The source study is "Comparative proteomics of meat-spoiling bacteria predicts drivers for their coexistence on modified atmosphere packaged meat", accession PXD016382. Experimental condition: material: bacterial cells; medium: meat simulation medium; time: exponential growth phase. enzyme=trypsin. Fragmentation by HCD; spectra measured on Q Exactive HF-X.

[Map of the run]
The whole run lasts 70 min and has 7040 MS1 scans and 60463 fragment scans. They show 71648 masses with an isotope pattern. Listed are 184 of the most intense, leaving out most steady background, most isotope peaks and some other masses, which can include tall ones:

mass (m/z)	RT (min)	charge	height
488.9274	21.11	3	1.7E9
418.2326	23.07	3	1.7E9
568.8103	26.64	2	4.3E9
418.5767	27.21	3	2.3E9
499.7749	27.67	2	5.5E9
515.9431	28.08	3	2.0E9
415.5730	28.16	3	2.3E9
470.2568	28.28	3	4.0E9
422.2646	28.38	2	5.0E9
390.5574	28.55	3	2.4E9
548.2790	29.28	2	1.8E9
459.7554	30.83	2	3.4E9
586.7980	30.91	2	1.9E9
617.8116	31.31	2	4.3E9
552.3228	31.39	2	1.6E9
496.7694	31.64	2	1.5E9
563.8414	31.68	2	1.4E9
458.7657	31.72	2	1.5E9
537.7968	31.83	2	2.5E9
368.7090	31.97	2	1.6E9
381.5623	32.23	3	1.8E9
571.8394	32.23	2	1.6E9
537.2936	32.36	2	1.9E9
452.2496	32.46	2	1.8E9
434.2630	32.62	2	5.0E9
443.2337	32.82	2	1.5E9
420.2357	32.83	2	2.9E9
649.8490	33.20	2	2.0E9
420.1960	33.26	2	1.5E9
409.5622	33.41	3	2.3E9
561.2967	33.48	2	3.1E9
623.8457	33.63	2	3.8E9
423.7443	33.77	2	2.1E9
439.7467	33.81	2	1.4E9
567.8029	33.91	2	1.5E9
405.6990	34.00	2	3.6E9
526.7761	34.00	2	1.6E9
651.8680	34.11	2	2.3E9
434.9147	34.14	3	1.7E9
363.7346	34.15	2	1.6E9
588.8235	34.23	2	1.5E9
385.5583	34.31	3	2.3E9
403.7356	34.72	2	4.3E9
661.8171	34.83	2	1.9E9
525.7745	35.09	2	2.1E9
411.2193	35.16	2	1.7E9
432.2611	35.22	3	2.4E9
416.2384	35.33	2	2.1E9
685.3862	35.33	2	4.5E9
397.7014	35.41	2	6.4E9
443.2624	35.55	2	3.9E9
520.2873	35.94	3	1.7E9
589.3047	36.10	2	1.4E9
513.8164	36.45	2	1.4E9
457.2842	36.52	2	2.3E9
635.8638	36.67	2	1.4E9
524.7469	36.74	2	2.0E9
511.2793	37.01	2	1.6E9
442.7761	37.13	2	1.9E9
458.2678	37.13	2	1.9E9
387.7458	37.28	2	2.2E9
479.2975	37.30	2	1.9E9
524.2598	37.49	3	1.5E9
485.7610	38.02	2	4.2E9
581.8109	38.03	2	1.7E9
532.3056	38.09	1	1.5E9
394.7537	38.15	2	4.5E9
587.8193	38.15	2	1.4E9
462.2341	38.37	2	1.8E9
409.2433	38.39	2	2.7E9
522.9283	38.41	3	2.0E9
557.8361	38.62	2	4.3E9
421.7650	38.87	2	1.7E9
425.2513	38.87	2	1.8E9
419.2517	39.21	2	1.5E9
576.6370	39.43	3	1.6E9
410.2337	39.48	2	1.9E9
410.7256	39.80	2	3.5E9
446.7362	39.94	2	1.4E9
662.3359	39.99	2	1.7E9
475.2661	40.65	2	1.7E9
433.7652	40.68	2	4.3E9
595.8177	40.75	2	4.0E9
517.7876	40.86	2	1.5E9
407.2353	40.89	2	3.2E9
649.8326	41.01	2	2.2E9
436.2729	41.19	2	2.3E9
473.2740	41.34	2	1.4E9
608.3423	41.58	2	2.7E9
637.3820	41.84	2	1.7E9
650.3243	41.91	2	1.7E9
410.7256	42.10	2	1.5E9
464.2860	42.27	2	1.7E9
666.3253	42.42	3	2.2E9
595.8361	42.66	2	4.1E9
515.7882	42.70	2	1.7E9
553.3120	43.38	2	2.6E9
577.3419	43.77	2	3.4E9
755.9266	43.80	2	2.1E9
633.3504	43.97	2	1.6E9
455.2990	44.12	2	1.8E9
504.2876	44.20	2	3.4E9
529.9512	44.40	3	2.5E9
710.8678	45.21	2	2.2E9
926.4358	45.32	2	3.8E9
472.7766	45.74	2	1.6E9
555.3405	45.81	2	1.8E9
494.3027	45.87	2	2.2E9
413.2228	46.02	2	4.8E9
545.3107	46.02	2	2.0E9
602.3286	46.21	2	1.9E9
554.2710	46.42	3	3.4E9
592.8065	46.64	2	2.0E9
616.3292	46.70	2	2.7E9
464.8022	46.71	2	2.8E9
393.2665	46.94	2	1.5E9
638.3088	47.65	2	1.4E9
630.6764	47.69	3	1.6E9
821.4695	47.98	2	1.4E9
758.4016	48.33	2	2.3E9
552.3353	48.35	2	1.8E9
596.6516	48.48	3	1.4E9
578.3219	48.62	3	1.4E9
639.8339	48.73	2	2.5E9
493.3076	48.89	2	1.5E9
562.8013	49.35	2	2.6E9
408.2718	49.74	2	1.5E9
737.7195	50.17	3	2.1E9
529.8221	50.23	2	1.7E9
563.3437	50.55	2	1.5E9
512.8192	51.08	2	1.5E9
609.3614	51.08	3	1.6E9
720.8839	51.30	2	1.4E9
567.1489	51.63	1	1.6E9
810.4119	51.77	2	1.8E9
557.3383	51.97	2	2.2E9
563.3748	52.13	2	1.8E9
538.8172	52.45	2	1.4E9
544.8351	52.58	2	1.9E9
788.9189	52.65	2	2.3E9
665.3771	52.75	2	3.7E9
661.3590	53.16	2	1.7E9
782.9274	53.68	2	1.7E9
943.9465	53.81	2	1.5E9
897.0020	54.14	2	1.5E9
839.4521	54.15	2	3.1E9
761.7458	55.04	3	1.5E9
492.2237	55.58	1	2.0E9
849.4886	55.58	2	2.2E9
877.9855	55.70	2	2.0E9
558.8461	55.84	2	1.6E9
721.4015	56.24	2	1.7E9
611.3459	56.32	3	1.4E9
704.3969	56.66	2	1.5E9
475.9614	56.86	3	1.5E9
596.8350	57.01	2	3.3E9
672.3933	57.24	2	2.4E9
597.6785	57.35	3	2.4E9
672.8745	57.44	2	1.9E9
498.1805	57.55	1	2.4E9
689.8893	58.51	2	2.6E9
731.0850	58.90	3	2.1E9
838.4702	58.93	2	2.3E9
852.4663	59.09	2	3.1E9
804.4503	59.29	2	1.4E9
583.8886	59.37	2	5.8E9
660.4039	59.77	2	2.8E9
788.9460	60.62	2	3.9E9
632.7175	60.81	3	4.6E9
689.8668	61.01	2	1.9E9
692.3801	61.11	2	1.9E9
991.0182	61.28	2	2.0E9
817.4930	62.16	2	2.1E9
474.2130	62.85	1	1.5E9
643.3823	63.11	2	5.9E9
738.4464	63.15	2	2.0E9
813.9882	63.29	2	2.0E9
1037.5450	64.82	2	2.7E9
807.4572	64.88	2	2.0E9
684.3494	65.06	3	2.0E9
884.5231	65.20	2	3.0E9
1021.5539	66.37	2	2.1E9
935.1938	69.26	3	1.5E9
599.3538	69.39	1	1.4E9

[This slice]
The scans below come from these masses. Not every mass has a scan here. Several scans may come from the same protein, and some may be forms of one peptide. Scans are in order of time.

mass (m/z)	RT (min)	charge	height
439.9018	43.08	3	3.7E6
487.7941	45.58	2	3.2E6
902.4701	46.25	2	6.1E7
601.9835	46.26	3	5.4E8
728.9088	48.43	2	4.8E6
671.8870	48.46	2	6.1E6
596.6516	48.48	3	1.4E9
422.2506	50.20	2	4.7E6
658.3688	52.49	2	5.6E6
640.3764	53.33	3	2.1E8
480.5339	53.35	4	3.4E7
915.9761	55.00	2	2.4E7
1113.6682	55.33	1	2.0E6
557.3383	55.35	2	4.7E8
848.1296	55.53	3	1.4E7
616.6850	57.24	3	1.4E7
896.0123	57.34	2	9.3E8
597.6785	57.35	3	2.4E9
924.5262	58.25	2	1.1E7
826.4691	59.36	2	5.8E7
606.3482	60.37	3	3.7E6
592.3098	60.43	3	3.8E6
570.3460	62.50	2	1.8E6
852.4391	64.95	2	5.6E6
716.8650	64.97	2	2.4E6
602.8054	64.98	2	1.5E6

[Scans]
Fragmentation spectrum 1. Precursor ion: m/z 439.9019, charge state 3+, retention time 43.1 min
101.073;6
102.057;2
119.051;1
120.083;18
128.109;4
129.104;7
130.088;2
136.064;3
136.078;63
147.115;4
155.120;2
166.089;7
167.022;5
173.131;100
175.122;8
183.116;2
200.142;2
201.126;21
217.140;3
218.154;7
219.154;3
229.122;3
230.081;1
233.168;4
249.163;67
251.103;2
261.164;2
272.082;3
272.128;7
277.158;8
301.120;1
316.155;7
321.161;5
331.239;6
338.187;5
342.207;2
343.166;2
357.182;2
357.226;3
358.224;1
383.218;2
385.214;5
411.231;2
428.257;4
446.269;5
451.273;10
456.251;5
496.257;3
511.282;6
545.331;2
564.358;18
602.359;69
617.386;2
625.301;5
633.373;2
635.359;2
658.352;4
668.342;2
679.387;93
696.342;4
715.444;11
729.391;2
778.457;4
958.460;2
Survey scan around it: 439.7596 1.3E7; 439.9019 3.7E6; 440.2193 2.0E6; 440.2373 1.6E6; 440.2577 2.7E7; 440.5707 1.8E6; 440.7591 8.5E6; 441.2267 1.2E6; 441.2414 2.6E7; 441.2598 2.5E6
Labelled peaks:
imm F	120.083
y1	175.122
a2	233.168
b2	261.164
y3	383.218
y5	511.282
y6	658.352
y7	729.391
y9	958.460
Match: IFVNDAFGAAHR
Certainty: likely
From: Phosphoglycerate kinase (pgk, A0A1D2KJJ8), if the peptide is right

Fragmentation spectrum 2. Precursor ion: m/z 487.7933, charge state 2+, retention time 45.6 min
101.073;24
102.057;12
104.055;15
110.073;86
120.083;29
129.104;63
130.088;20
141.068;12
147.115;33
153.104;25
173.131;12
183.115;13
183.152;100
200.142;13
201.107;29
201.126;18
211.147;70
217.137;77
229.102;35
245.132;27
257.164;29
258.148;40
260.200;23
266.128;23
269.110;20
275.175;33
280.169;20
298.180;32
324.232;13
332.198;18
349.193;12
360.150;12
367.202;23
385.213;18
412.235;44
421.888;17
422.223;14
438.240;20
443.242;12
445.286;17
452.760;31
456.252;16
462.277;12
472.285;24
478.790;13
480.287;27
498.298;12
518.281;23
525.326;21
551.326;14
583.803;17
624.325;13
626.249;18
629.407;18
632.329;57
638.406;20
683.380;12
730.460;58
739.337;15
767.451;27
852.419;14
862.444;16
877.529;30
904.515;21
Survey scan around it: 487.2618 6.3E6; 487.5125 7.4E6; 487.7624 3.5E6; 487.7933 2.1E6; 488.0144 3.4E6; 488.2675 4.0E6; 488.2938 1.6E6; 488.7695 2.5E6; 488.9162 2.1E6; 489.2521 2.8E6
Labelled peaks:
imm F	120.083
y1-18	129.104
y1-17	130.088
y1	147.115
y2-18	200.142
y2-17	201.126
a2	217.137
b2	245.132
y3-18	257.164
y3-17	258.148
y3	275.175
y4	332.198
y5	445.286
precursor-18^2	478.790
y7	629.407
y8	730.460
y9	877.529
Match: PFTAIIGGAK
Certainty: near certain
From: Phosphoglycerate kinase (pgk, A0A1D2KJJ8)

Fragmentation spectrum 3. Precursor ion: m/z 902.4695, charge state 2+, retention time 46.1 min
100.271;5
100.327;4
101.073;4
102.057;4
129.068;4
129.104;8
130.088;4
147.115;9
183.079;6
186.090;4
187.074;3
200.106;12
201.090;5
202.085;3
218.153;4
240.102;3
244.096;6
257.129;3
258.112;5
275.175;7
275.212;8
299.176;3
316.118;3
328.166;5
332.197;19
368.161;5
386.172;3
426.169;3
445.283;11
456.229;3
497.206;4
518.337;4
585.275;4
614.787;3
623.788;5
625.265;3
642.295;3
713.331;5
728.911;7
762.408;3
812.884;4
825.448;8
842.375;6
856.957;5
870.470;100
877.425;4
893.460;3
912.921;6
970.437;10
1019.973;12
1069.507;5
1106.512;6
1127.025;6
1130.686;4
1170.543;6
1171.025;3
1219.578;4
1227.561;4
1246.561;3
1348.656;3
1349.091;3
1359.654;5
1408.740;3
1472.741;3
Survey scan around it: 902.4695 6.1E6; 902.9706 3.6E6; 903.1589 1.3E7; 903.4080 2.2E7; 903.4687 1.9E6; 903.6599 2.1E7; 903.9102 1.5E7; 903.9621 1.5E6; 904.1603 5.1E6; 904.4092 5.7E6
Against scan 2, the neutral mass is about 829.35 Da heavier. Recurring here: scan 2's y1, y3, y4 and y5.
Labelled peaks:
imm E	102.057
y1-18	129.104
y1-17	130.088
y1	147.115
internal-GGA	186.090
y2	218.153
y3	275.175
internal-IGGA	299.176
y4	332.197
y5	445.283
b11-18^2	614.787
b11^2	623.788
y14^2	728.911
precursor-64^2	870.470
precursor-18^2	893.460
y11	1130.686
b11	1246.561
b12	1359.654
b13-64	1408.740
b13	1472.741
Match: AM(ox)ENPDRPFTAIIGGAK
Certainty: near certain
From: Phosphoglycerate kinase (pgk, A0A1D2KJJ8)
Looks chimeric with: AQQGAEGAEAGDANSDVVDAEFEEINDDEDKDKK, charge 4, m/z 903.16; its peaks: b2 200.106, y2 275.212, b3 328.166, b5 456.229, y4 518.337, b6 585.275, b7 642.295, b8 713.331, y6 762.408, b9 842.375, b11 970.437, y9 1106.512

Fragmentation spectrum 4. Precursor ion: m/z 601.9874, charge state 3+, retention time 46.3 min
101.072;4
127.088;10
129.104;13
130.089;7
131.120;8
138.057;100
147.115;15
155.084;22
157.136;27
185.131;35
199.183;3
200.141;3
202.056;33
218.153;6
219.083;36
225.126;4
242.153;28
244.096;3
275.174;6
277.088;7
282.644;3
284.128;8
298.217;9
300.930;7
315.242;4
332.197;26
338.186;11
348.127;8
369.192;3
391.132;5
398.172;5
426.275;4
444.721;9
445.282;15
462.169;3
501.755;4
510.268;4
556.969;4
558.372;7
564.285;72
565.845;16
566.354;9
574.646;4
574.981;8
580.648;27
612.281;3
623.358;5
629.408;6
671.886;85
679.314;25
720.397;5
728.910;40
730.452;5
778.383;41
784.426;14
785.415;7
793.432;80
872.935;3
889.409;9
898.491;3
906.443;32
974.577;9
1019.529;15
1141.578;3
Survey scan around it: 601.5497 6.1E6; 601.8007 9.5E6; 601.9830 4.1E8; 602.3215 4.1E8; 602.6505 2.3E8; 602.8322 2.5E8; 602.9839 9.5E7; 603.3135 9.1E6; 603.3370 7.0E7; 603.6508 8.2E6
The same neutral mass as scan 3, in a different charge state and at about the same time. The peaks in common include scan 3's y1, y2, y3, y4, y5 and y14^2.
Labelled peaks:
y1-18	129.104
y1-17	130.089
y1	147.115
b2-64	155.084
y2-18	200.141
y2	218.153
b2	219.083
y3	275.174
b3-64	284.128
y4	332.197
b3	348.127
internal-PDR	369.192
internal-M(ox)EN	391.132
b4-64	398.172
y5	445.282
b4	462.169
y6	558.372
y11^2	565.845
precursor-64^3	580.648
y12^2	623.358
y7	629.408
y13^2	671.886
y14-17^2	720.397
y14^2	728.910
y8	730.452
y15-18^2	784.426
y15^2	793.432
y10	974.577
Match: AM(ox)ENPDRPFTAIIGGAK
Certainty: very likely
From: Phosphoglycerate kinase (pgk, A0A1D2KJJ8)
Looks chimeric with: ALLQVDPEYR, charge 2, m/z 602.33; its peaks: b2 185.131, b3 298.217, y2 338.186, b4 426.275, y4 564.285, y5 679.314, y6 778.383, y7 906.443, y8 1019.529

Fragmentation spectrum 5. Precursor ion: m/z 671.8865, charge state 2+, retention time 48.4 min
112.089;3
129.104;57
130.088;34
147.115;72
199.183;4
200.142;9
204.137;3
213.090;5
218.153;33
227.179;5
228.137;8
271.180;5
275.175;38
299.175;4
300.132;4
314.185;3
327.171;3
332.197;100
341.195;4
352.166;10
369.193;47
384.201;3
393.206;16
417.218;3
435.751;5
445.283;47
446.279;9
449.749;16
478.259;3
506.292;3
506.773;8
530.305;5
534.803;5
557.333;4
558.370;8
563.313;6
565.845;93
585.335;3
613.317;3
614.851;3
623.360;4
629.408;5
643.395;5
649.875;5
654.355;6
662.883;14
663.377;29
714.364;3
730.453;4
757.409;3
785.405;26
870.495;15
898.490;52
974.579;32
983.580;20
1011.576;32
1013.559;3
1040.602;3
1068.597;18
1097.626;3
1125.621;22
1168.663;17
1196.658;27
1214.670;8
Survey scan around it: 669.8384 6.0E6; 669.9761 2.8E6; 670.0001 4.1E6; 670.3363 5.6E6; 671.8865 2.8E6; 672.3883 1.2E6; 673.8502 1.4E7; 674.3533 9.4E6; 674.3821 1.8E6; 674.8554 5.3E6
Relative to scan 2, this peptide measures about 368.19 Da heavier. Recurring here: that scan's y1, y3, y4, y5, y7 and y8. Shifted by that mass: that scan's b2 to 613.317 (b5 here).
Labelled peaks:
imm R-17	112.089
y1-18	129.104
y1-17	130.088
y1	147.115
internal-II-28	199.183
y2-18	200.142
b2	213.090
y2	218.153
internal-II	227.179
internal-IGG	228.137
y3	275.175
internal-IGGA	299.175
y4-18	314.185
y4	332.197
a3	341.195
b3-17	352.166
b3	369.193
b7-18^2	384.201
b7^2	393.206
internal-PFTA	417.218
y5	445.283
b8^2	449.749
b9^2	506.292
internal-PFTAI	530.305
b10^2	534.803
y11-17^2	557.333
y6	558.370
b11^2	563.313
y11^2	565.845
b5	613.317
y12-17^2	614.851
y12^2	623.360
y7	629.408
precursor-18^2	662.883
precursor-17^2	663.377
b6	714.364
y8	730.453
a7	757.409
b7	785.405
a8	870.495
b8	898.490
y10	974.579
a9	983.580
b9	1011.576
a10	1040.602
b10	1068.597
a11	1097.626
b11	1125.621
a12	1168.663
b12	1196.658
Match: PDRPFTAIIGGAK
Certainty: near certain
From: Phosphoglycerate kinase (pgk, A0A1D2KJJ8)

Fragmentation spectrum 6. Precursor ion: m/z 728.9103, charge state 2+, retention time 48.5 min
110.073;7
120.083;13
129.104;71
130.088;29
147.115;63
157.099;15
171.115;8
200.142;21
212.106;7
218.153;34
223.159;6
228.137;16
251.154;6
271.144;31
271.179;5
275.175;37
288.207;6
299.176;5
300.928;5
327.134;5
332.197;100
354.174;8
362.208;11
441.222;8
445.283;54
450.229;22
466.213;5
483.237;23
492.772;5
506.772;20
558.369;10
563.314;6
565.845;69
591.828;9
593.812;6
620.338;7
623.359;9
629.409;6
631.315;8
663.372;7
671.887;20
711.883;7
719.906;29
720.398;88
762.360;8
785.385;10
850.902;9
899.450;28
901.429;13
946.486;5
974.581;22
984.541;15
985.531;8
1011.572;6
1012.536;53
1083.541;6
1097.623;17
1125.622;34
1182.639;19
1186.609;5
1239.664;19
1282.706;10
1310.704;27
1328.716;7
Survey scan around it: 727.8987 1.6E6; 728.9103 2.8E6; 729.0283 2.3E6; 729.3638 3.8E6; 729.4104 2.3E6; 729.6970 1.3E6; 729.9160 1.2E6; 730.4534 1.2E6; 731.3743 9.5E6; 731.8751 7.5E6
Against scan 5, this peptide measures about 114.05 Da heavier. The two peak together, so the shorter may have broken off the longer in the ion source. Recurring here: that scan's y3, y4, y5, y6, y7, y10, y11^2 and y12^2. Moved by the same mass, divided by the ion's charge: that scan's b2 to 327.134 (b3 here), b3 to 483.237 (b4 here), b7 to 899.450 (b8 here), b7^2 to 450.229 (b8^2 here), b8 to 1012.536 (b9 here).
Labelled peaks:
imm F	120.083
y1-18	129.104
y1-17	130.088
y1	147.115
internal-IG	171.115
y2-18	200.142
b2	212.106
y2	218.153
internal-IGG	228.137
y3	275.175
internal-IGGA	299.176
b3	327.134
y4	332.197
b8-18^2	441.222
y5	445.283
b8^2	450.229
b4-17	466.213
b4	483.237
b9^2	506.772
y6	558.369
b10^2	563.314
y11^2	565.845
b11^2	591.828
b12^2	620.338
y12^2	623.359
y7	629.409
y13-17^2	663.372
y13^2	671.887
precursor-18^2	719.906
precursor-17^2	720.398
b8	899.450
y10	974.581
a9	984.541
b9	1012.536
a10	1097.623
b10	1125.622
b11	1182.639
b12	1239.664
a13	1282.706
b13	1310.704
Match: NPDRPFTAIIGGAK
Certainty: near certain
From: Phosphoglycerate kinase (pgk, A0A1D2KJJ8)

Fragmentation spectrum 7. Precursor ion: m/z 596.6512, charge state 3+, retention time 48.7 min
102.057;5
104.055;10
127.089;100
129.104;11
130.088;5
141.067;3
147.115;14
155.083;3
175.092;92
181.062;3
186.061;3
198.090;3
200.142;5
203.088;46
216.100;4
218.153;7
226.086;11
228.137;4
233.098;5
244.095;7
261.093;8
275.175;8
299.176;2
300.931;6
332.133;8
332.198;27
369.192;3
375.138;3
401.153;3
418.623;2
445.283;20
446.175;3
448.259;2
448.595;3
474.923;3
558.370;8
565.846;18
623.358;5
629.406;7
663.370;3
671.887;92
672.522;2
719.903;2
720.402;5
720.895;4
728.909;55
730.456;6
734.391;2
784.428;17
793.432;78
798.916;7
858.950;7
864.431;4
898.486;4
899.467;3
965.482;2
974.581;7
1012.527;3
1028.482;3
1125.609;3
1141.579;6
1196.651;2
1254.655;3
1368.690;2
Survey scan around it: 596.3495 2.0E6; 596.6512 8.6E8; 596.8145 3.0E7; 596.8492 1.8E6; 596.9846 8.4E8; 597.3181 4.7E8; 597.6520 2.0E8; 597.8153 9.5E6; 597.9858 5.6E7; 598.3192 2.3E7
Against scan 3, this peptide measures about 15.99 Da lighter. The peaks in common include scan 3's y1, y2, y3, y4, y5 and y14^2.
Labelled peaks:
imm E	102.057
imm M	104.055
y1-18	129.104
y1-17	130.088
y1	147.115
a2	175.092
y2-18	200.142
b2	203.088
internal-EN-28	216.100
y2	218.153
internal-EN-18	226.086
internal-IGG	228.137
internal-ME-28	233.098
internal-EN	244.095
internal-ME	261.093
y3	275.175
internal-IGGA	299.176
b3	332.133
y4	332.198
internal-PDR	369.192
internal-MEN	375.138
y5	445.283
b4	446.175
y6	558.370
y11^2	565.846
y12^2	623.358
y7	629.406
y13-17^2	663.370
y13^2	671.887
y14-18^2	719.903
y14-17^2	720.402
y14^2	728.909
y8	730.456
y15-18^2	784.428
y15^2	793.432
y16^2	858.950
y10	974.581
Match: AMENPDRPFTAIIGGAK
Certainty: near certain
From: Phosphoglycerate kinase (pgk, A0A1D2KJJ8)

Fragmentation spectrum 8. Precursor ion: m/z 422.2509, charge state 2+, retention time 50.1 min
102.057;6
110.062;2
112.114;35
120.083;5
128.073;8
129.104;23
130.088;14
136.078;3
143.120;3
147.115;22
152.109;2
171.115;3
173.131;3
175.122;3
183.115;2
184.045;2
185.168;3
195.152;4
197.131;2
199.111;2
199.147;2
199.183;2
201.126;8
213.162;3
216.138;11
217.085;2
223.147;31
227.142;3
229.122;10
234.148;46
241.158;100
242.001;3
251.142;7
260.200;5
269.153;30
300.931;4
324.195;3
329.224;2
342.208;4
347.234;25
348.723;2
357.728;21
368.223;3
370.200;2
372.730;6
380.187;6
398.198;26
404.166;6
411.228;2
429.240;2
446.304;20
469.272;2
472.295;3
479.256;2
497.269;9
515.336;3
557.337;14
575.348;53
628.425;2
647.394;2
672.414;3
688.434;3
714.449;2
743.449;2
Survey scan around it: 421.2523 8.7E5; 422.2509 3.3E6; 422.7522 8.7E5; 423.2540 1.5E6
Labelled peaks:
imm E	102.057
a1	128.073
y1-18	129.104
y1-17	130.088
y1	147.115
internal-LS-28	173.131
internal-LS-18	183.115
internal-VL-28	185.168
internal-LS	201.126
internal-VL	213.162
y2-18	216.138
internal-EV	229.122
y2	234.148
a2	241.158
b2-18	251.142
b2	269.153
internal-LEV-18	324.195
y3-18	329.224
internal-LEV	342.208
y3	347.234
a3	370.200
b3-18	380.187
b3	398.198
internal-EVLS	429.240
y4	446.304
a4	469.272
b4-18	479.256
b4	497.269
y5-18	557.337
y5	575.348
y6	688.434
Match: (+26)-ELEVLSK
Certainty: likely
From: Phosphoglycerate kinase (pgk, A0A1D2KJJ8), if the peptide is right

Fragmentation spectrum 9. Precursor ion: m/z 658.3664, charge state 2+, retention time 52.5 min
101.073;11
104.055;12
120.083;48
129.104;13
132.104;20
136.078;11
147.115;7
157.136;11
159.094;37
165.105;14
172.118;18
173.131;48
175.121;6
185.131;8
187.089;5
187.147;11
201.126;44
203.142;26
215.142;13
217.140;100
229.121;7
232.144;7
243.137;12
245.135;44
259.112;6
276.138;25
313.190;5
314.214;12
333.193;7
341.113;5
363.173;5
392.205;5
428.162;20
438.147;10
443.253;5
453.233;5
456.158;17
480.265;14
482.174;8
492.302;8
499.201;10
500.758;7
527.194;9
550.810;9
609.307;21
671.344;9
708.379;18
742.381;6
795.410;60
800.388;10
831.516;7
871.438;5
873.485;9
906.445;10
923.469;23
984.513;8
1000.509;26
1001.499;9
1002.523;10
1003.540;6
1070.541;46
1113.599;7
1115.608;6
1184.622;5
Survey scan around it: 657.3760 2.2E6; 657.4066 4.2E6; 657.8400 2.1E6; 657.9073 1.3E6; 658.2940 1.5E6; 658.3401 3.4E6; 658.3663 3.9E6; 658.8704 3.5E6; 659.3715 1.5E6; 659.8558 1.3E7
Labelled peaks:
imm Q	101.073
y1	132.104
a2	173.131
y2-18	185.131
b2	201.126
y2	203.142
b3	314.214
b4	443.253
b9^2	500.758
y8	873.485
y9-18	984.513
b9	1000.509
y9	1002.523
b10	1113.599
y10	1115.608
b11	1184.622
Match: SLLEADKQDLAL
Certainty: near certain
From: Phosphoglycerate kinase (pgk, A0A1D2KJJ8)

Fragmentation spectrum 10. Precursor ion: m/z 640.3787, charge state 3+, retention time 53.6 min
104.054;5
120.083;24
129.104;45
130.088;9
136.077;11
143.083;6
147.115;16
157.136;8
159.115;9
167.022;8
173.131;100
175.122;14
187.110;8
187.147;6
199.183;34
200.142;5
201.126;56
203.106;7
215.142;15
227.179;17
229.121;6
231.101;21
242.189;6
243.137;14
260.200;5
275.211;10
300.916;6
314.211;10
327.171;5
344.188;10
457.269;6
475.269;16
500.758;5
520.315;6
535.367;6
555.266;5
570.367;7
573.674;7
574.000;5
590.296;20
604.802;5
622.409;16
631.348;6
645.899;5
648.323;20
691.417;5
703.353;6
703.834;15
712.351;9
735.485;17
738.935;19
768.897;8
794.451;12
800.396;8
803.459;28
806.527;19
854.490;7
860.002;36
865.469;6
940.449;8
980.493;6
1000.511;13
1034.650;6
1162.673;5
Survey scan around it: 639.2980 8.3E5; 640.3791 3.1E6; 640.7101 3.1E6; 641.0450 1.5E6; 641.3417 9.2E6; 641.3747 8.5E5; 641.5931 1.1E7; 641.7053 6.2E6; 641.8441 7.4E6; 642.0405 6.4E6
Relative to scan 9, this peptide measures about 603.40 Da heavier. Shared peaks include scan 9's b2, b3, b9 and b9^2. Moved by the same mass: scan 9's y1 to 735.485 (y6 here), y2 to 806.527 (y7 here).
Labelled peaks:
imm F	120.083
y1-18	129.104
y1-17	130.088
y1	147.115
a2	173.131
internal-LL-28	199.183
b2	201.126
internal-LE-28	215.142
internal-LL	227.179
internal-DL	229.121
internal-LK	242.189
internal-LE	243.137
y2	275.211
b3	314.211
b9^2	500.758
y4	535.367
y5	622.409
y11^2	645.899
y6	735.485
y13^2	738.935
y14-18^2	794.451
y14^2	803.459
y7	806.527
y15^2	860.002
b9	1000.511
y9	1034.650
Match: SLLEADKQDLALSFLKK
Certainty: near certain
From: Phosphoglycerate kinase (pgk, A0A1D2KJJ8)

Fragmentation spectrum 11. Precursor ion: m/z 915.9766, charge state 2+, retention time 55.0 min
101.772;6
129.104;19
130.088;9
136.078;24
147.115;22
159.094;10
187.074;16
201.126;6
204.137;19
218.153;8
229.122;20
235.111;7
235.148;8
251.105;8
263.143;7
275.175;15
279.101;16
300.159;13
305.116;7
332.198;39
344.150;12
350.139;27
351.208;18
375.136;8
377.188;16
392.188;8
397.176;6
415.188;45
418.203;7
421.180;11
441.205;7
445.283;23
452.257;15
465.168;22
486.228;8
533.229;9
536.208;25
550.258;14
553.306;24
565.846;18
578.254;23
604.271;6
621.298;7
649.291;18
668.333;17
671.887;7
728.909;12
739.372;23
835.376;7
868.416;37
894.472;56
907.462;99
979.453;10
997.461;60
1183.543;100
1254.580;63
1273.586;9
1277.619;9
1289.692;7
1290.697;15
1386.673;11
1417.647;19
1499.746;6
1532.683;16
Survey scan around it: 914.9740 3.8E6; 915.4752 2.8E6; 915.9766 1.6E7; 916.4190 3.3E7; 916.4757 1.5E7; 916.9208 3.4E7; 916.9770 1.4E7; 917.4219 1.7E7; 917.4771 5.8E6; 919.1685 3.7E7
Compared with scan 7, this peptide measures about 43.01 Da heavier. The peaks in common include scan 7's y1, y2, y3, y4, y5, y11^2, y13^2 and y14^2. Moved by the same mass: that scan's b3 to 375.136.
Labelled peaks:
y1-18	129.104
y1-17	130.088
y1	147.115
y2-17	201.126
y2	218.153
y3	275.175
y4	332.198
b3	375.136
y5	445.283
y11^2	565.846
y13^2	671.887
y14^2	728.909
precursor-17^2	907.462
b11	1273.586
b12	1386.673
b13	1499.746
Match: (carb)-AMENPDRPFTAIIGGAK
Certainty: very likely
From: Phosphoglycerate kinase (pgk, A0A1D2KJJ8)

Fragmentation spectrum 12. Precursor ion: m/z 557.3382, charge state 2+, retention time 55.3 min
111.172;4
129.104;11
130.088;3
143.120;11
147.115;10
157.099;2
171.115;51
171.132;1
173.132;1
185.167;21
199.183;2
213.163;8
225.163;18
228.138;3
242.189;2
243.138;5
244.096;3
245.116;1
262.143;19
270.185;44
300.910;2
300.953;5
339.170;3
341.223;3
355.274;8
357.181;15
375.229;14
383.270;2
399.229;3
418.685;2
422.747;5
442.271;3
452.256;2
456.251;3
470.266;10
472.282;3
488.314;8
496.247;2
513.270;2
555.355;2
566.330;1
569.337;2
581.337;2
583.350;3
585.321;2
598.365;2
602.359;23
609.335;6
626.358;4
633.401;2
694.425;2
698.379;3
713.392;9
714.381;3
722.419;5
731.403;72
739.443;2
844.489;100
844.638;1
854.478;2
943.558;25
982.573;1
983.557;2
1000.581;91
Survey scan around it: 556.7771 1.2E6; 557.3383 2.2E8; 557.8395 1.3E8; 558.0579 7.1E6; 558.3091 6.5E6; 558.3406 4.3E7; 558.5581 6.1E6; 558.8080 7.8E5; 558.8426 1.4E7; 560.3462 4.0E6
Labelled peaks:
y1-18	129.104
y1-17	130.088
a2	143.120
y1	147.115
internal-GV	157.099
b2	171.115
internal-VI-28	185.167
internal-VI	213.163
internal-NL	228.138
a3	242.189
internal-IE	243.138
internal-EN	244.096
y2-17	245.116
y2	262.143
b3	270.185
internal-IEN-18	339.170
internal-NLL	341.223
a4	355.274
internal-IEN	357.181
y3	375.229
b4	383.270
internal-GVIE	399.229
y7^2	422.747
internal-VIEN	456.251
internal-IENL	470.266
y8^2	472.282
y4	488.314
a6	598.365
y5	602.359
b6-17	609.335
b6	626.358
y6-18	713.392
y6-17	714.381
b7-17	722.419
y6	731.403
b7	739.443
y7	844.489
y8	943.558
y9-18	982.573
y9-17	983.557
y9	1000.581
Match: IGVIENLLDK
Certainty: near certain
From: Phosphoglycerate kinase (pgk, A0A1D2KJJ8)

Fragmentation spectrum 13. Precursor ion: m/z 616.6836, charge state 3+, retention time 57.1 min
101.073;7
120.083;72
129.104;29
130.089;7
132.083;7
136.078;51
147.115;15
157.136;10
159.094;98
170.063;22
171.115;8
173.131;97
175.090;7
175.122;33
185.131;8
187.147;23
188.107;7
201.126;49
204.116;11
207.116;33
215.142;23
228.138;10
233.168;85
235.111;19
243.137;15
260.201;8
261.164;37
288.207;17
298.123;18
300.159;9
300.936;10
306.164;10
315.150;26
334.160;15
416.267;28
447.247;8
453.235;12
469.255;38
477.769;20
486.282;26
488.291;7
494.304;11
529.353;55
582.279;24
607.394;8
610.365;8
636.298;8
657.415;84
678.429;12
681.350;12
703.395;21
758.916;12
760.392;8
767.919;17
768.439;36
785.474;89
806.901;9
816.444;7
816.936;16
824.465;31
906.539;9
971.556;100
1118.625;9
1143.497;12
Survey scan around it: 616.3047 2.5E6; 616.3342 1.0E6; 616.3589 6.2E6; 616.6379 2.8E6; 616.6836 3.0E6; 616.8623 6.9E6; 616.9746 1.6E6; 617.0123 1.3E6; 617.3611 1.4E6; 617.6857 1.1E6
Against scan 10, the neutral mass is about 71.09 Da lighter. The peaks in common include that scan's b2 and y1. Moved by the same mass, divided by the ion's charge: scan 10's y11^2 to 610.365 (y10^2 here), y13^2 to 703.395 (y12^2 here), y14^2 to 767.919 (y13^2 here), y15^2 to 824.465 (y14^2 here).
Labelled peaks:
imm Q	101.073
imm F	120.083
y1-18	129.104
y1-17	130.089
y1	147.115
a2	173.131
b2	201.126
y2	260.201
internal-DLA	300.159
y4	494.304
y5	607.394
y10^2	610.365
y6	678.429
y12^2	703.395
y13-18^2	758.916
y13^2	767.919
y14^2	824.465
y8	906.539
Match: SLLEADK(cam)QDLALSFLK
Certainty: likely
From: Phosphoglycerate kinase (pgk, A0A1D2KJJ8), if the peptide is right

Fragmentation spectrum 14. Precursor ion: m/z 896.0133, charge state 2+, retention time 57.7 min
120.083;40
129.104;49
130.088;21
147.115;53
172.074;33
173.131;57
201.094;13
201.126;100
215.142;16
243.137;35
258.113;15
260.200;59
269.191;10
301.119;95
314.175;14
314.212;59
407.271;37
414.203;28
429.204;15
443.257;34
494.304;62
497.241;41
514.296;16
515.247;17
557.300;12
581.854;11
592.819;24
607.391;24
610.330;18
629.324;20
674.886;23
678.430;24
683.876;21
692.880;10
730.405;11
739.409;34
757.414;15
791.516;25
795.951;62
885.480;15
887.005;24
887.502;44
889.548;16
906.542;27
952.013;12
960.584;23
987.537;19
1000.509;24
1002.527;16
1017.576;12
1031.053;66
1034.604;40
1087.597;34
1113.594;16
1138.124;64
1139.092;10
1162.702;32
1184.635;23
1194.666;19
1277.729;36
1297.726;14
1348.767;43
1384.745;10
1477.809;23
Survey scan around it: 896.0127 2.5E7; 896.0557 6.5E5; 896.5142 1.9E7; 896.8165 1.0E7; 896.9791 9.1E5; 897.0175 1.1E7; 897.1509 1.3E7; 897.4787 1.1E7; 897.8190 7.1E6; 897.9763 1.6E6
Compared with scan 10, the neutral mass is about 128.10 Da lighter. The peaks in common include that scan's b2, b3, b9 and y1. Moved by the same mass: that scan's y4 to 407.271 (y3 here), y5 to 494.304 (y4 here), y6 to 607.391 (y5 here), y7 to 678.430 (y6 here), y9 to 906.542 (y8 here).
Labelled peaks:
imm F	120.083
y1-18	129.104
y1-17	130.088
y1	147.115
a2	173.131
b2	201.126
internal-LE-28	215.142
internal-LE	243.137
y2	260.200
internal-LEA	314.175
b3	314.212
y3	407.271
internal-LEAD	429.204
b4	443.257
y4	494.304
b5	514.296
b10^2	557.300
y10^2	581.854
b11^2	592.819
y5	607.391
b6	629.324
y12^2	674.886
y6	678.430
b13-18^2	683.876
b13^2	692.880
y13-18^2	730.405
y13^2	739.409
b7	757.414
y7	791.516
y14^2	795.951
b8	885.480
precursor-18^2	887.005
precursor-17^2	887.502
y8	906.542
b9	1000.509
y9-17	1017.576
y9	1034.604
b10	1113.594
y10	1162.702
b11	1184.635
y11	1277.729
b12	1297.726
y12	1348.767
b13	1384.745
y13	1477.809
Match: SLLEADKQDLALSFLK
Certainty: near certain
From: Phosphoglycerate kinase (pgk, A0A1D2KJJ8)

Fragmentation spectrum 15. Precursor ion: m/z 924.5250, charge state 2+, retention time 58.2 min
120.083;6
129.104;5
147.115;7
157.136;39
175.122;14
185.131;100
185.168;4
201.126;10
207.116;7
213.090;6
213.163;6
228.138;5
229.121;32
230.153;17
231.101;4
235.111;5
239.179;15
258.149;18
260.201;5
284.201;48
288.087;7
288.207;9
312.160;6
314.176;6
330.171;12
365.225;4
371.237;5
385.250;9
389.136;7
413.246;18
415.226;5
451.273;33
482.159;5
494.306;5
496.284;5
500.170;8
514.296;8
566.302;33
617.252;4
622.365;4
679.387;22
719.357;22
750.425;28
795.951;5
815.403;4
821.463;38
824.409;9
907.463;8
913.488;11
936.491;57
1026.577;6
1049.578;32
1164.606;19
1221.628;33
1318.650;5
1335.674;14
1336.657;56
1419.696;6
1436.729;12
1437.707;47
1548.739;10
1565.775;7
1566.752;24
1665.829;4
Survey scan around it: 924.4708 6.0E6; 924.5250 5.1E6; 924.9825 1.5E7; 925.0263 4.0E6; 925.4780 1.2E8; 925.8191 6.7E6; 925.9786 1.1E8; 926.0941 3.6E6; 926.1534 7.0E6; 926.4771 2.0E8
Labelled peaks:
imm F	120.083
y1-18	129.104
y1	147.115
a2	230.153
b2	258.149
y2	260.201
b3	371.237
y4	494.306
y14^2	795.951
Match: (cam)-SLLEADKQDLALSFLK
Certainty: long shot
From: Phosphoglycerate kinase (pgk, A0A1D2KJJ8), if the peptide is right

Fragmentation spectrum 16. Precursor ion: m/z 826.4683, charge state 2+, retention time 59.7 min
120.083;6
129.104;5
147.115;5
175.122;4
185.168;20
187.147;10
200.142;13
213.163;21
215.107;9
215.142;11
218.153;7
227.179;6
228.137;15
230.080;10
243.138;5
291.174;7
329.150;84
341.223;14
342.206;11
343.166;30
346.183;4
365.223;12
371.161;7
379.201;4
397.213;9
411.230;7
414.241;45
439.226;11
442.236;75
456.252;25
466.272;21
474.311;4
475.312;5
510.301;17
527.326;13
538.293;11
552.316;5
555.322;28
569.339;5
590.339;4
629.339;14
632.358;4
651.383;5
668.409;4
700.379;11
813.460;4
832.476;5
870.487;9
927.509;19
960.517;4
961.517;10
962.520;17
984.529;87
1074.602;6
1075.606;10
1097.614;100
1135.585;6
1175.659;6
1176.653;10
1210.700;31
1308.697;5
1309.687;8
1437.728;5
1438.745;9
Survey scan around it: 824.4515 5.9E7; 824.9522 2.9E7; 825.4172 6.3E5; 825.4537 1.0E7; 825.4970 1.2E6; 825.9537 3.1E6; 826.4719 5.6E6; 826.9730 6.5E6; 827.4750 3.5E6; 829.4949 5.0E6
Labelled peaks:
imm F	120.083
y1-18	129.104
y1	147.115
y2-18	200.142
b2	215.107
y2	218.153
internal-LI	227.179
internal-NL	228.137
internal-DN	230.080
b3	329.150
internal-NLI	341.223
internal-DNL	343.166
y3	365.223
a4	414.241
b4	442.236
internal-DNLI	456.252
y4	466.272
a5	527.326
b5-17	538.293
b5	555.322
y5	629.339
b6-17	651.383
b6	668.409
y6	700.379
y7	813.460
y8	870.487
y9	927.509
y10	984.529
y11	1097.614
y12	1210.700
Match: VDNLIIGGGLAYTFAK
Certainty: near certain
From: Phosphoglycerate kinase (pgk, A0A1D2KJJ8)

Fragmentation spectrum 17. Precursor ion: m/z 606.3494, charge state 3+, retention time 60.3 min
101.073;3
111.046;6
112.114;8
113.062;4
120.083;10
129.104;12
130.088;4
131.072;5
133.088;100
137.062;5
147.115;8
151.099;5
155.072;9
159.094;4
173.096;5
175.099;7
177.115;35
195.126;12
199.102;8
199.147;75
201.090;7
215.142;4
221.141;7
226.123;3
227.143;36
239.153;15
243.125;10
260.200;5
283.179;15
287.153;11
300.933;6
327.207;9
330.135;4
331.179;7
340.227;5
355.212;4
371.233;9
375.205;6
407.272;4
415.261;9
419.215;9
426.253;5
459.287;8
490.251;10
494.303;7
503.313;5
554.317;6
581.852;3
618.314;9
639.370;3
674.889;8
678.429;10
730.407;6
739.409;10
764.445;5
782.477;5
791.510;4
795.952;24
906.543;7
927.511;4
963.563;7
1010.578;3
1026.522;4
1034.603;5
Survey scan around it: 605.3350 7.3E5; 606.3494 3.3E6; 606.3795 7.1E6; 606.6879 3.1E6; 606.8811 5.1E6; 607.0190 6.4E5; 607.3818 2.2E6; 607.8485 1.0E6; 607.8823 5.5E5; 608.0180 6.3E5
Against scan 14, this peptide measures about 26.01 Da heavier. The peaks in common include scan 14's y6, y7, y8, y9, y10^2, y12^2, y13^2 and y14^2. Shifted by that mass: scan 14's b2 to 227.143, b3 to 340.227, b9 to 1026.522.
Labelled peaks:
imm Q	101.073
imm F	120.083
y1-18	129.104
y1-17	130.088
y1	147.115
a2	199.147
b2	227.143
y2	260.200
b3	340.227
y3	407.272
y4	494.303
y10^2	581.852
y11^2	639.370
y12^2	674.889
y6	678.429
y13-18^2	730.407
y13^2	739.409
y7	791.510
y14^2	795.952
y8	906.543
b9	1026.522
y9	1034.603
Match: (+26)-SLLEADKQDLALSFLK
Certainty: likely
From: Phosphoglycerate kinase (pgk, A0A1D2KJJ8), if the peptide is right

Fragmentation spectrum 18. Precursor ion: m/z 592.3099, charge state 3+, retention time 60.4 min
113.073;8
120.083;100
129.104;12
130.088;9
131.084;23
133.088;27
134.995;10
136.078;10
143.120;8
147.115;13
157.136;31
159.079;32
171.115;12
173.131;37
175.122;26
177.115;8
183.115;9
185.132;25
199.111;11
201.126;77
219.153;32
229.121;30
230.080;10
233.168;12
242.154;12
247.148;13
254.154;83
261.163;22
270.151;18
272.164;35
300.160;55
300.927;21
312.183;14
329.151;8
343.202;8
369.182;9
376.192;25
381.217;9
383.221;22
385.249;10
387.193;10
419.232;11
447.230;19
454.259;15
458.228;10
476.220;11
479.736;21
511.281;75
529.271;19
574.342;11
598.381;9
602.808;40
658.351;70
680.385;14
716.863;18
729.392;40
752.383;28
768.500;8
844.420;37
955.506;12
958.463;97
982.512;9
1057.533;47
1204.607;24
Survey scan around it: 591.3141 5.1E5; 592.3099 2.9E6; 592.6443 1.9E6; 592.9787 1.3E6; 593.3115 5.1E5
Labelled peaks:
imm F	120.083
a2	131.084
internal-LA-28	157.136
b2	159.079
internal-SL-28	173.131
y1	175.122
internal-SL-18	183.115
internal-LA	185.132
internal-SL	201.126
internal-FV-28	219.153
internal-DI	229.121
internal-ND	230.080
internal-IF-28	233.168
internal-FV	247.148
b3-18	254.154
internal-IF	261.163
b3	272.164
internal-LAD	300.160
y2	312.183
internal-VND	329.151
b4	343.202
internal-DIF	376.192
y3	383.221
internal-SLAD	387.193
internal-ADIF	447.230
y4	454.259
b5	458.228
internal-FVND	476.220
y9^2	479.736
y5	511.281
y10^2	529.271
y11^2	602.808
y6	658.351
y13^2	716.863
y7	729.392
y14^2	752.383
y8	844.420
y9	958.463
y10	1057.533
y11	1204.607
Match: ASLADIFVNDAFGAAHR
Certainty: near certain
From: Phosphoglycerate kinase (pgk, A0A1D2KJJ8)

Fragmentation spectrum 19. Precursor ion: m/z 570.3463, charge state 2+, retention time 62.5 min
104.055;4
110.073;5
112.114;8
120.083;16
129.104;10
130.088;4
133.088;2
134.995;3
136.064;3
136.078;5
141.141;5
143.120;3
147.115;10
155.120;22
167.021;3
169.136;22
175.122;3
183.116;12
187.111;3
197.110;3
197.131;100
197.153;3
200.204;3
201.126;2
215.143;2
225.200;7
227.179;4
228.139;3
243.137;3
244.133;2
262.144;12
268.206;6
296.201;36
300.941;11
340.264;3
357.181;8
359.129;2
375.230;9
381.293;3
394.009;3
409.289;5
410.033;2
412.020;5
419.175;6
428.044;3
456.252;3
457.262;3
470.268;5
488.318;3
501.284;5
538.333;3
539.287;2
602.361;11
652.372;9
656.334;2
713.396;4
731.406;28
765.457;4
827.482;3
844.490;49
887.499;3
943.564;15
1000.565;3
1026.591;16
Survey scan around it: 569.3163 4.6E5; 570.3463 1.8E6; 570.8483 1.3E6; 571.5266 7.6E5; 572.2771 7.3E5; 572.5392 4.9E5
Relative to scan 12, the neutral mass is about 26.02 Da heavier. The peaks in common include that scan's y1, y2, y3, y4, y5, y6, y7 and y8. Shifted by that mass: that scan's b2 to 197.131, b3 to 296.201, b4 to 409.289, b6 to 652.372, b7 to 765.457.
Labelled peaks:
a1	112.114
y1-18	129.104
y1-17	130.088
y1	147.115
a2	169.136
b2	197.131
internal-IE-28	215.143
internal-LL	227.179
internal-NL	228.139
internal-IE	243.137
y2-18	244.133
y2	262.144
a3	268.206
b3	296.201
internal-IEN	357.181
y3	375.230
a4	381.293
b4	409.289
internal-VIEN	456.252
internal-IENL	470.268
y4	488.318
b5	538.333
y5	602.361
b6	652.372
y6-18	713.396
y6	731.406
b7	765.457
y7	844.490
y8	943.564
Match: (+26)-IGVIENLLDK
Certainty: likely
From: Phosphoglycerate kinase (pgk, A0A1D2KJJ8), if the peptide is right

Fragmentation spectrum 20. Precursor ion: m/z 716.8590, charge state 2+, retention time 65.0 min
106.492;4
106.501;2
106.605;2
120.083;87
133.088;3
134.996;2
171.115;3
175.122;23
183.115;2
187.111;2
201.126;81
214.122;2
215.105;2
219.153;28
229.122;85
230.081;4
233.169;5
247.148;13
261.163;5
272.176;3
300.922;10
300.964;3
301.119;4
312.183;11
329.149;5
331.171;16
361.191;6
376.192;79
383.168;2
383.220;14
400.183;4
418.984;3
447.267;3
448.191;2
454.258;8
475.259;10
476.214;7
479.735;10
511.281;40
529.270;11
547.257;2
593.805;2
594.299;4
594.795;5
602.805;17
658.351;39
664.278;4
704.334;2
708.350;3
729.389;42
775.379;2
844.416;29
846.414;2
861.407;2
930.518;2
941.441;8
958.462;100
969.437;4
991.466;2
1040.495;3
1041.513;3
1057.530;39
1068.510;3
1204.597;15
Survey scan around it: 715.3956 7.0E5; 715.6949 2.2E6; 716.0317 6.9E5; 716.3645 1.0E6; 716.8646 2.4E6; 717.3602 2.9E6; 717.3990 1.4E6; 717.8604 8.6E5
Compared with scan 18, the neutral mass is about 342.20 Da lighter. Shared peaks include scan 18's y7, y8, y9, y9^2, y10, y10^2, y11 and y11^2.
Labelled peaks:
imm F	120.083
y1	175.122
a2	201.126
internal-VN	214.122
internal-FV-28	219.153
b2	229.122
internal-ND	230.081
internal-IF-28	233.169
internal-FV	247.148
internal-IF	261.163
internal-NDA	301.119
y2	312.183
internal-VND	329.149
internal-FVN	361.191
b3	376.192
y3	383.220
a4	447.267
internal-NDAF	448.191
y4	454.258
b4	475.259
y9^2	479.735
y5	511.281
y10^2	529.270
y11-18^2	593.805
y11^2	602.805
y6	658.351
b6	704.334
precursor-17^2	708.350
y7	729.389
b7	775.379
y8	844.416
y9-17	941.441
y9	958.462
y10	1057.530
y11	1204.597
Match: DIFVNDAFGAAHR
Certainty: near certain
From: Phosphoglycerate kinase (pgk, A0A1D2KJJ8)

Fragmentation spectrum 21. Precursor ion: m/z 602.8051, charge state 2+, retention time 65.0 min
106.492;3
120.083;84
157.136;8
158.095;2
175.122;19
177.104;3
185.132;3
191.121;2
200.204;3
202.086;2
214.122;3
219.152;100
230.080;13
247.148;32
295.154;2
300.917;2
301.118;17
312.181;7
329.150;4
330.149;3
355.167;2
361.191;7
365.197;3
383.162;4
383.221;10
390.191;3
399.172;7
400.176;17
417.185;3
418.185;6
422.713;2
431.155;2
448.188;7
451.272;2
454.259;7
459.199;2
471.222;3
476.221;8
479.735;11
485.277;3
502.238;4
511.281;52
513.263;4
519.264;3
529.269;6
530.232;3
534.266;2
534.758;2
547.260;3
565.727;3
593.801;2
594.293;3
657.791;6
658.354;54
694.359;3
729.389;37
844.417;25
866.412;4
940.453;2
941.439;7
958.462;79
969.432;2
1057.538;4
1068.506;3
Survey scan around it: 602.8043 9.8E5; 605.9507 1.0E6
Compared with scan 20, this peptide measures about 228.11 Da lighter. The two peak together, so the shorter may have broken off the longer in the ion source. Recurring here: scan 20's y5, y6, y7, y8, y9, y9^2, y10 and y10^2. Shifted by that mass: scan 20's b4 to 247.148 (b2 here), b6 to 476.221 (b4 here), b7 to 547.260 (b5 here).
Labelled peaks:
imm F	120.083
y1-17	158.095
y1	175.122
internal-ND-28	202.086
internal-VN	214.122
a2	219.152
internal-ND	230.080
b2	247.148
y2-17	295.154
internal-NDA	301.118
y2	312.181
internal-VND	329.150
b3	361.191
y7^2	365.197
y3	383.221
y8^2	422.713
internal-NDAF	448.188
y4	454.259
y9-17^2	471.222
b4	476.221
y9^2	479.735
y5	511.281
a5	519.264
y10^2	529.269
b5-17	530.232
b5	547.260
precursor-18^2	593.801
precursor-17^2	594.293
y6	658.354
y7	729.389
y8	844.417
y9-18	940.453
y9-17	941.439
y9	958.462
y10	1057.538
Match: FVNDAFGAAHR
Certainty: near certain
From: Phosphoglycerate kinase (pgk, A0A1D2KJJ8)

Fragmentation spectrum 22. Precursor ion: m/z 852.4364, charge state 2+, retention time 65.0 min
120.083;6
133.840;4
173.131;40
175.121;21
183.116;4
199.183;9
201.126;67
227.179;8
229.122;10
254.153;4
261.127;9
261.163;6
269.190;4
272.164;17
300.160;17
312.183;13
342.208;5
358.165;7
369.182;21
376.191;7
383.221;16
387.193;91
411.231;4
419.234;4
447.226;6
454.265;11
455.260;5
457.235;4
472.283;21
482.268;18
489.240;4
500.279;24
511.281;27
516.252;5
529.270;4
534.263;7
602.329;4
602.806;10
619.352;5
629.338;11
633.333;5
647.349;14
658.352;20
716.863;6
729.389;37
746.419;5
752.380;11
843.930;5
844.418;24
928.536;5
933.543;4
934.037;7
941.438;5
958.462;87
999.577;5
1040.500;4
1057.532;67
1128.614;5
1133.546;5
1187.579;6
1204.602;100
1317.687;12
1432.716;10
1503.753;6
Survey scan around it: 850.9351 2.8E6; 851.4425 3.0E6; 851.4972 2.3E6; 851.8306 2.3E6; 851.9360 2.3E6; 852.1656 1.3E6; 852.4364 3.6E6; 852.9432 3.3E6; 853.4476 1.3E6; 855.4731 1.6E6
Relative to scan 18, the neutral mass is about 71.05 Da lighter. The peaks in common include that scan's y8, y9, y10, y10^2, y11, y11^2, y13^2 and y14^2.
Labelled peaks:
imm F	120.083
a2	173.131
y1	175.121
b2-18	183.116
b2	201.126
internal-DI	229.122
b3-18	254.153
internal-IF	261.163
b3	272.164
internal-LAD	300.160
y2	312.183
b4-18	369.182
internal-DIF	376.191
y3	383.221
b4	387.193
a5	472.283
b5-18	482.268
b5	500.279
y5	511.281
y10^2	529.270
y11^2	602.806
a6	619.352
b6-18	629.338
b6	647.349
y6	658.352
y13^2	716.863
y7	729.389
b7	746.419
y14^2	752.380
precursor-17^2	843.930
y8	844.418
y9-17	941.438
y9	958.462
y10-17	1040.500
y10	1057.532
y11-17	1187.579
y11	1204.602
y12	1317.687
y13	1432.716
y14	1503.753
Match: SLADIFVNDAFGAAHR
Certainty: near certain
From: Phosphoglycerate kinase (pgk, A0A1D2KJJ8)

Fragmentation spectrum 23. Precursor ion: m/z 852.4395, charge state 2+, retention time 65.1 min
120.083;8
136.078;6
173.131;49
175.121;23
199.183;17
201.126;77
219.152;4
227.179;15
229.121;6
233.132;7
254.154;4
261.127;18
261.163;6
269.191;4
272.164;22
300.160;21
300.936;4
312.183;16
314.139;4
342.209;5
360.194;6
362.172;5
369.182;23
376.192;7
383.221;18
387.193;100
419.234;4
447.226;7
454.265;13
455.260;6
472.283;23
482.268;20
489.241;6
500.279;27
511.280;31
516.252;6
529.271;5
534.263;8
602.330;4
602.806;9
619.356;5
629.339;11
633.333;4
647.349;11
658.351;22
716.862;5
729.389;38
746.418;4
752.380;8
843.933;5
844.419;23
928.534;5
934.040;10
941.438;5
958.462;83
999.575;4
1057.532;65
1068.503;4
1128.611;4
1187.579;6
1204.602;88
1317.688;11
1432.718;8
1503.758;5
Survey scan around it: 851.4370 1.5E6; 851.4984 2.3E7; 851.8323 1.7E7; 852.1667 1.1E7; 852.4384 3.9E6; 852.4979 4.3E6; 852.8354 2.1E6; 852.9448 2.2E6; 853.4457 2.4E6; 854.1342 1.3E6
Same precursor as scan 22 and at about the same time. Shared peaks include scan 22's y10^2, y11, y11^2, y12, y13, y13^2, y14 and y14^2.
Labelled peaks:
imm F	120.083
a2	173.131
y1	175.121
b2	201.126
internal-DI	229.121
b3-18	254.154
internal-IF	261.163
b3	272.164
internal-LAD	300.160
y2	312.183
b4-18	369.182
internal-DIF	376.192
y3	383.221
b4	387.193
a5	472.283
b5-18	482.268
b5	500.279
y5	511.280
y10^2	529.271
y11^2	602.806
a6	619.356
b6-18	629.339
b6	647.349
y6	658.351
y13^2	716.862
y7	729.389
b7	746.418
y14^2	752.380
precursor-17^2	843.933
y8	844.419
y9-17	941.438
y9	958.462
y10	1057.532
y11-17	1187.579
y11	1204.602
y12	1317.688
y13	1432.718
y14	1503.758
Match: SLADIFVNDAFGAAHR
Certainty: near certain
From: Phosphoglycerate kinase (pgk, A0A1D2KJJ8)

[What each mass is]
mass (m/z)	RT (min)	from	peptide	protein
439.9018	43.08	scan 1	IFVNDAFGAAHR (uncertain)	pgk, if the peptide is right
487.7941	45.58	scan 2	PFTAIIGGAK	pgk
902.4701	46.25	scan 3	AM(ox)ENPDRPFTAIIGGAK	pgk
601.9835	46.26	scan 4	AM(ox)ENPDRPFTAIIGGAK	pgk
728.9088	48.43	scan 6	NPDRPFTAIIGGAK	pgk
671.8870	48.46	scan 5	PDRPFTAIIGGAK	pgk
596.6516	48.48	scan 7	AMENPDRPFTAIIGGAK	pgk
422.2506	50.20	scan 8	(+26)-ELEVLSK (uncertain)	pgk, if the peptide is right
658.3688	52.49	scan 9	SLLEADKQDLAL	pgk
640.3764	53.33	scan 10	SLLEADKQDLALSFLKK	pgk
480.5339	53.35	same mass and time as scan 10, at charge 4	SLLEADKQDLALSFLKK	pgk
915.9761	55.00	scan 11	(carb)-AMENPDRPFTAIIGGAK	pgk
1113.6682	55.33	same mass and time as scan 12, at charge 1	IGVIENLLDK	pgk
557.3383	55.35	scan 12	IGVIENLLDK	pgk
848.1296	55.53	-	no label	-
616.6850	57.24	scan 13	SLLEADK(cam)QDLALSFLK (uncertain)	pgk, if the peptide is right
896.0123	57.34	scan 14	SLLEADKQDLALSFLK	pgk
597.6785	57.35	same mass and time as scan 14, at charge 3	SLLEADKQDLALSFLK	pgk
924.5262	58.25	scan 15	(cam)-SLLEADKQDLALSFLK (only a guess)	pgk, if the peptide is right
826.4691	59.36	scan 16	VDNLIIGGGLAYTFAK	pgk
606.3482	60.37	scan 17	(+26)-SLLEADKQDLALSFLK (uncertain)	pgk, if the peptide is right
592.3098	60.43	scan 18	ASLADIFVNDAFGAAHR	pgk
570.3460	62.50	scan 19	(+26)-IGVIENLLDK (uncertain)	pgk, if the peptide is right
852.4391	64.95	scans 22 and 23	SLADIFVNDAFGAAHR	pgk
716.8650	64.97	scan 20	DIFVNDAFGAAHR	pgk
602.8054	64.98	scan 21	FVNDAFGAAHR	pgk

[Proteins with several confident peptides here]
- Scans 2, 3, 4, 5, 6, 7, 9, 10, 11, 12, 14, 16, 18, 20, 21, 22 and 23: 13 peptides of Phosphoglycerate kinase (pgk, A0A1D2KJJ8). These scans cover residues 135-151, 181-197, 202-227 and 236-252 of its 393 residues. Scans 1, 8, 13, 15, 17 and 19 may belong here too.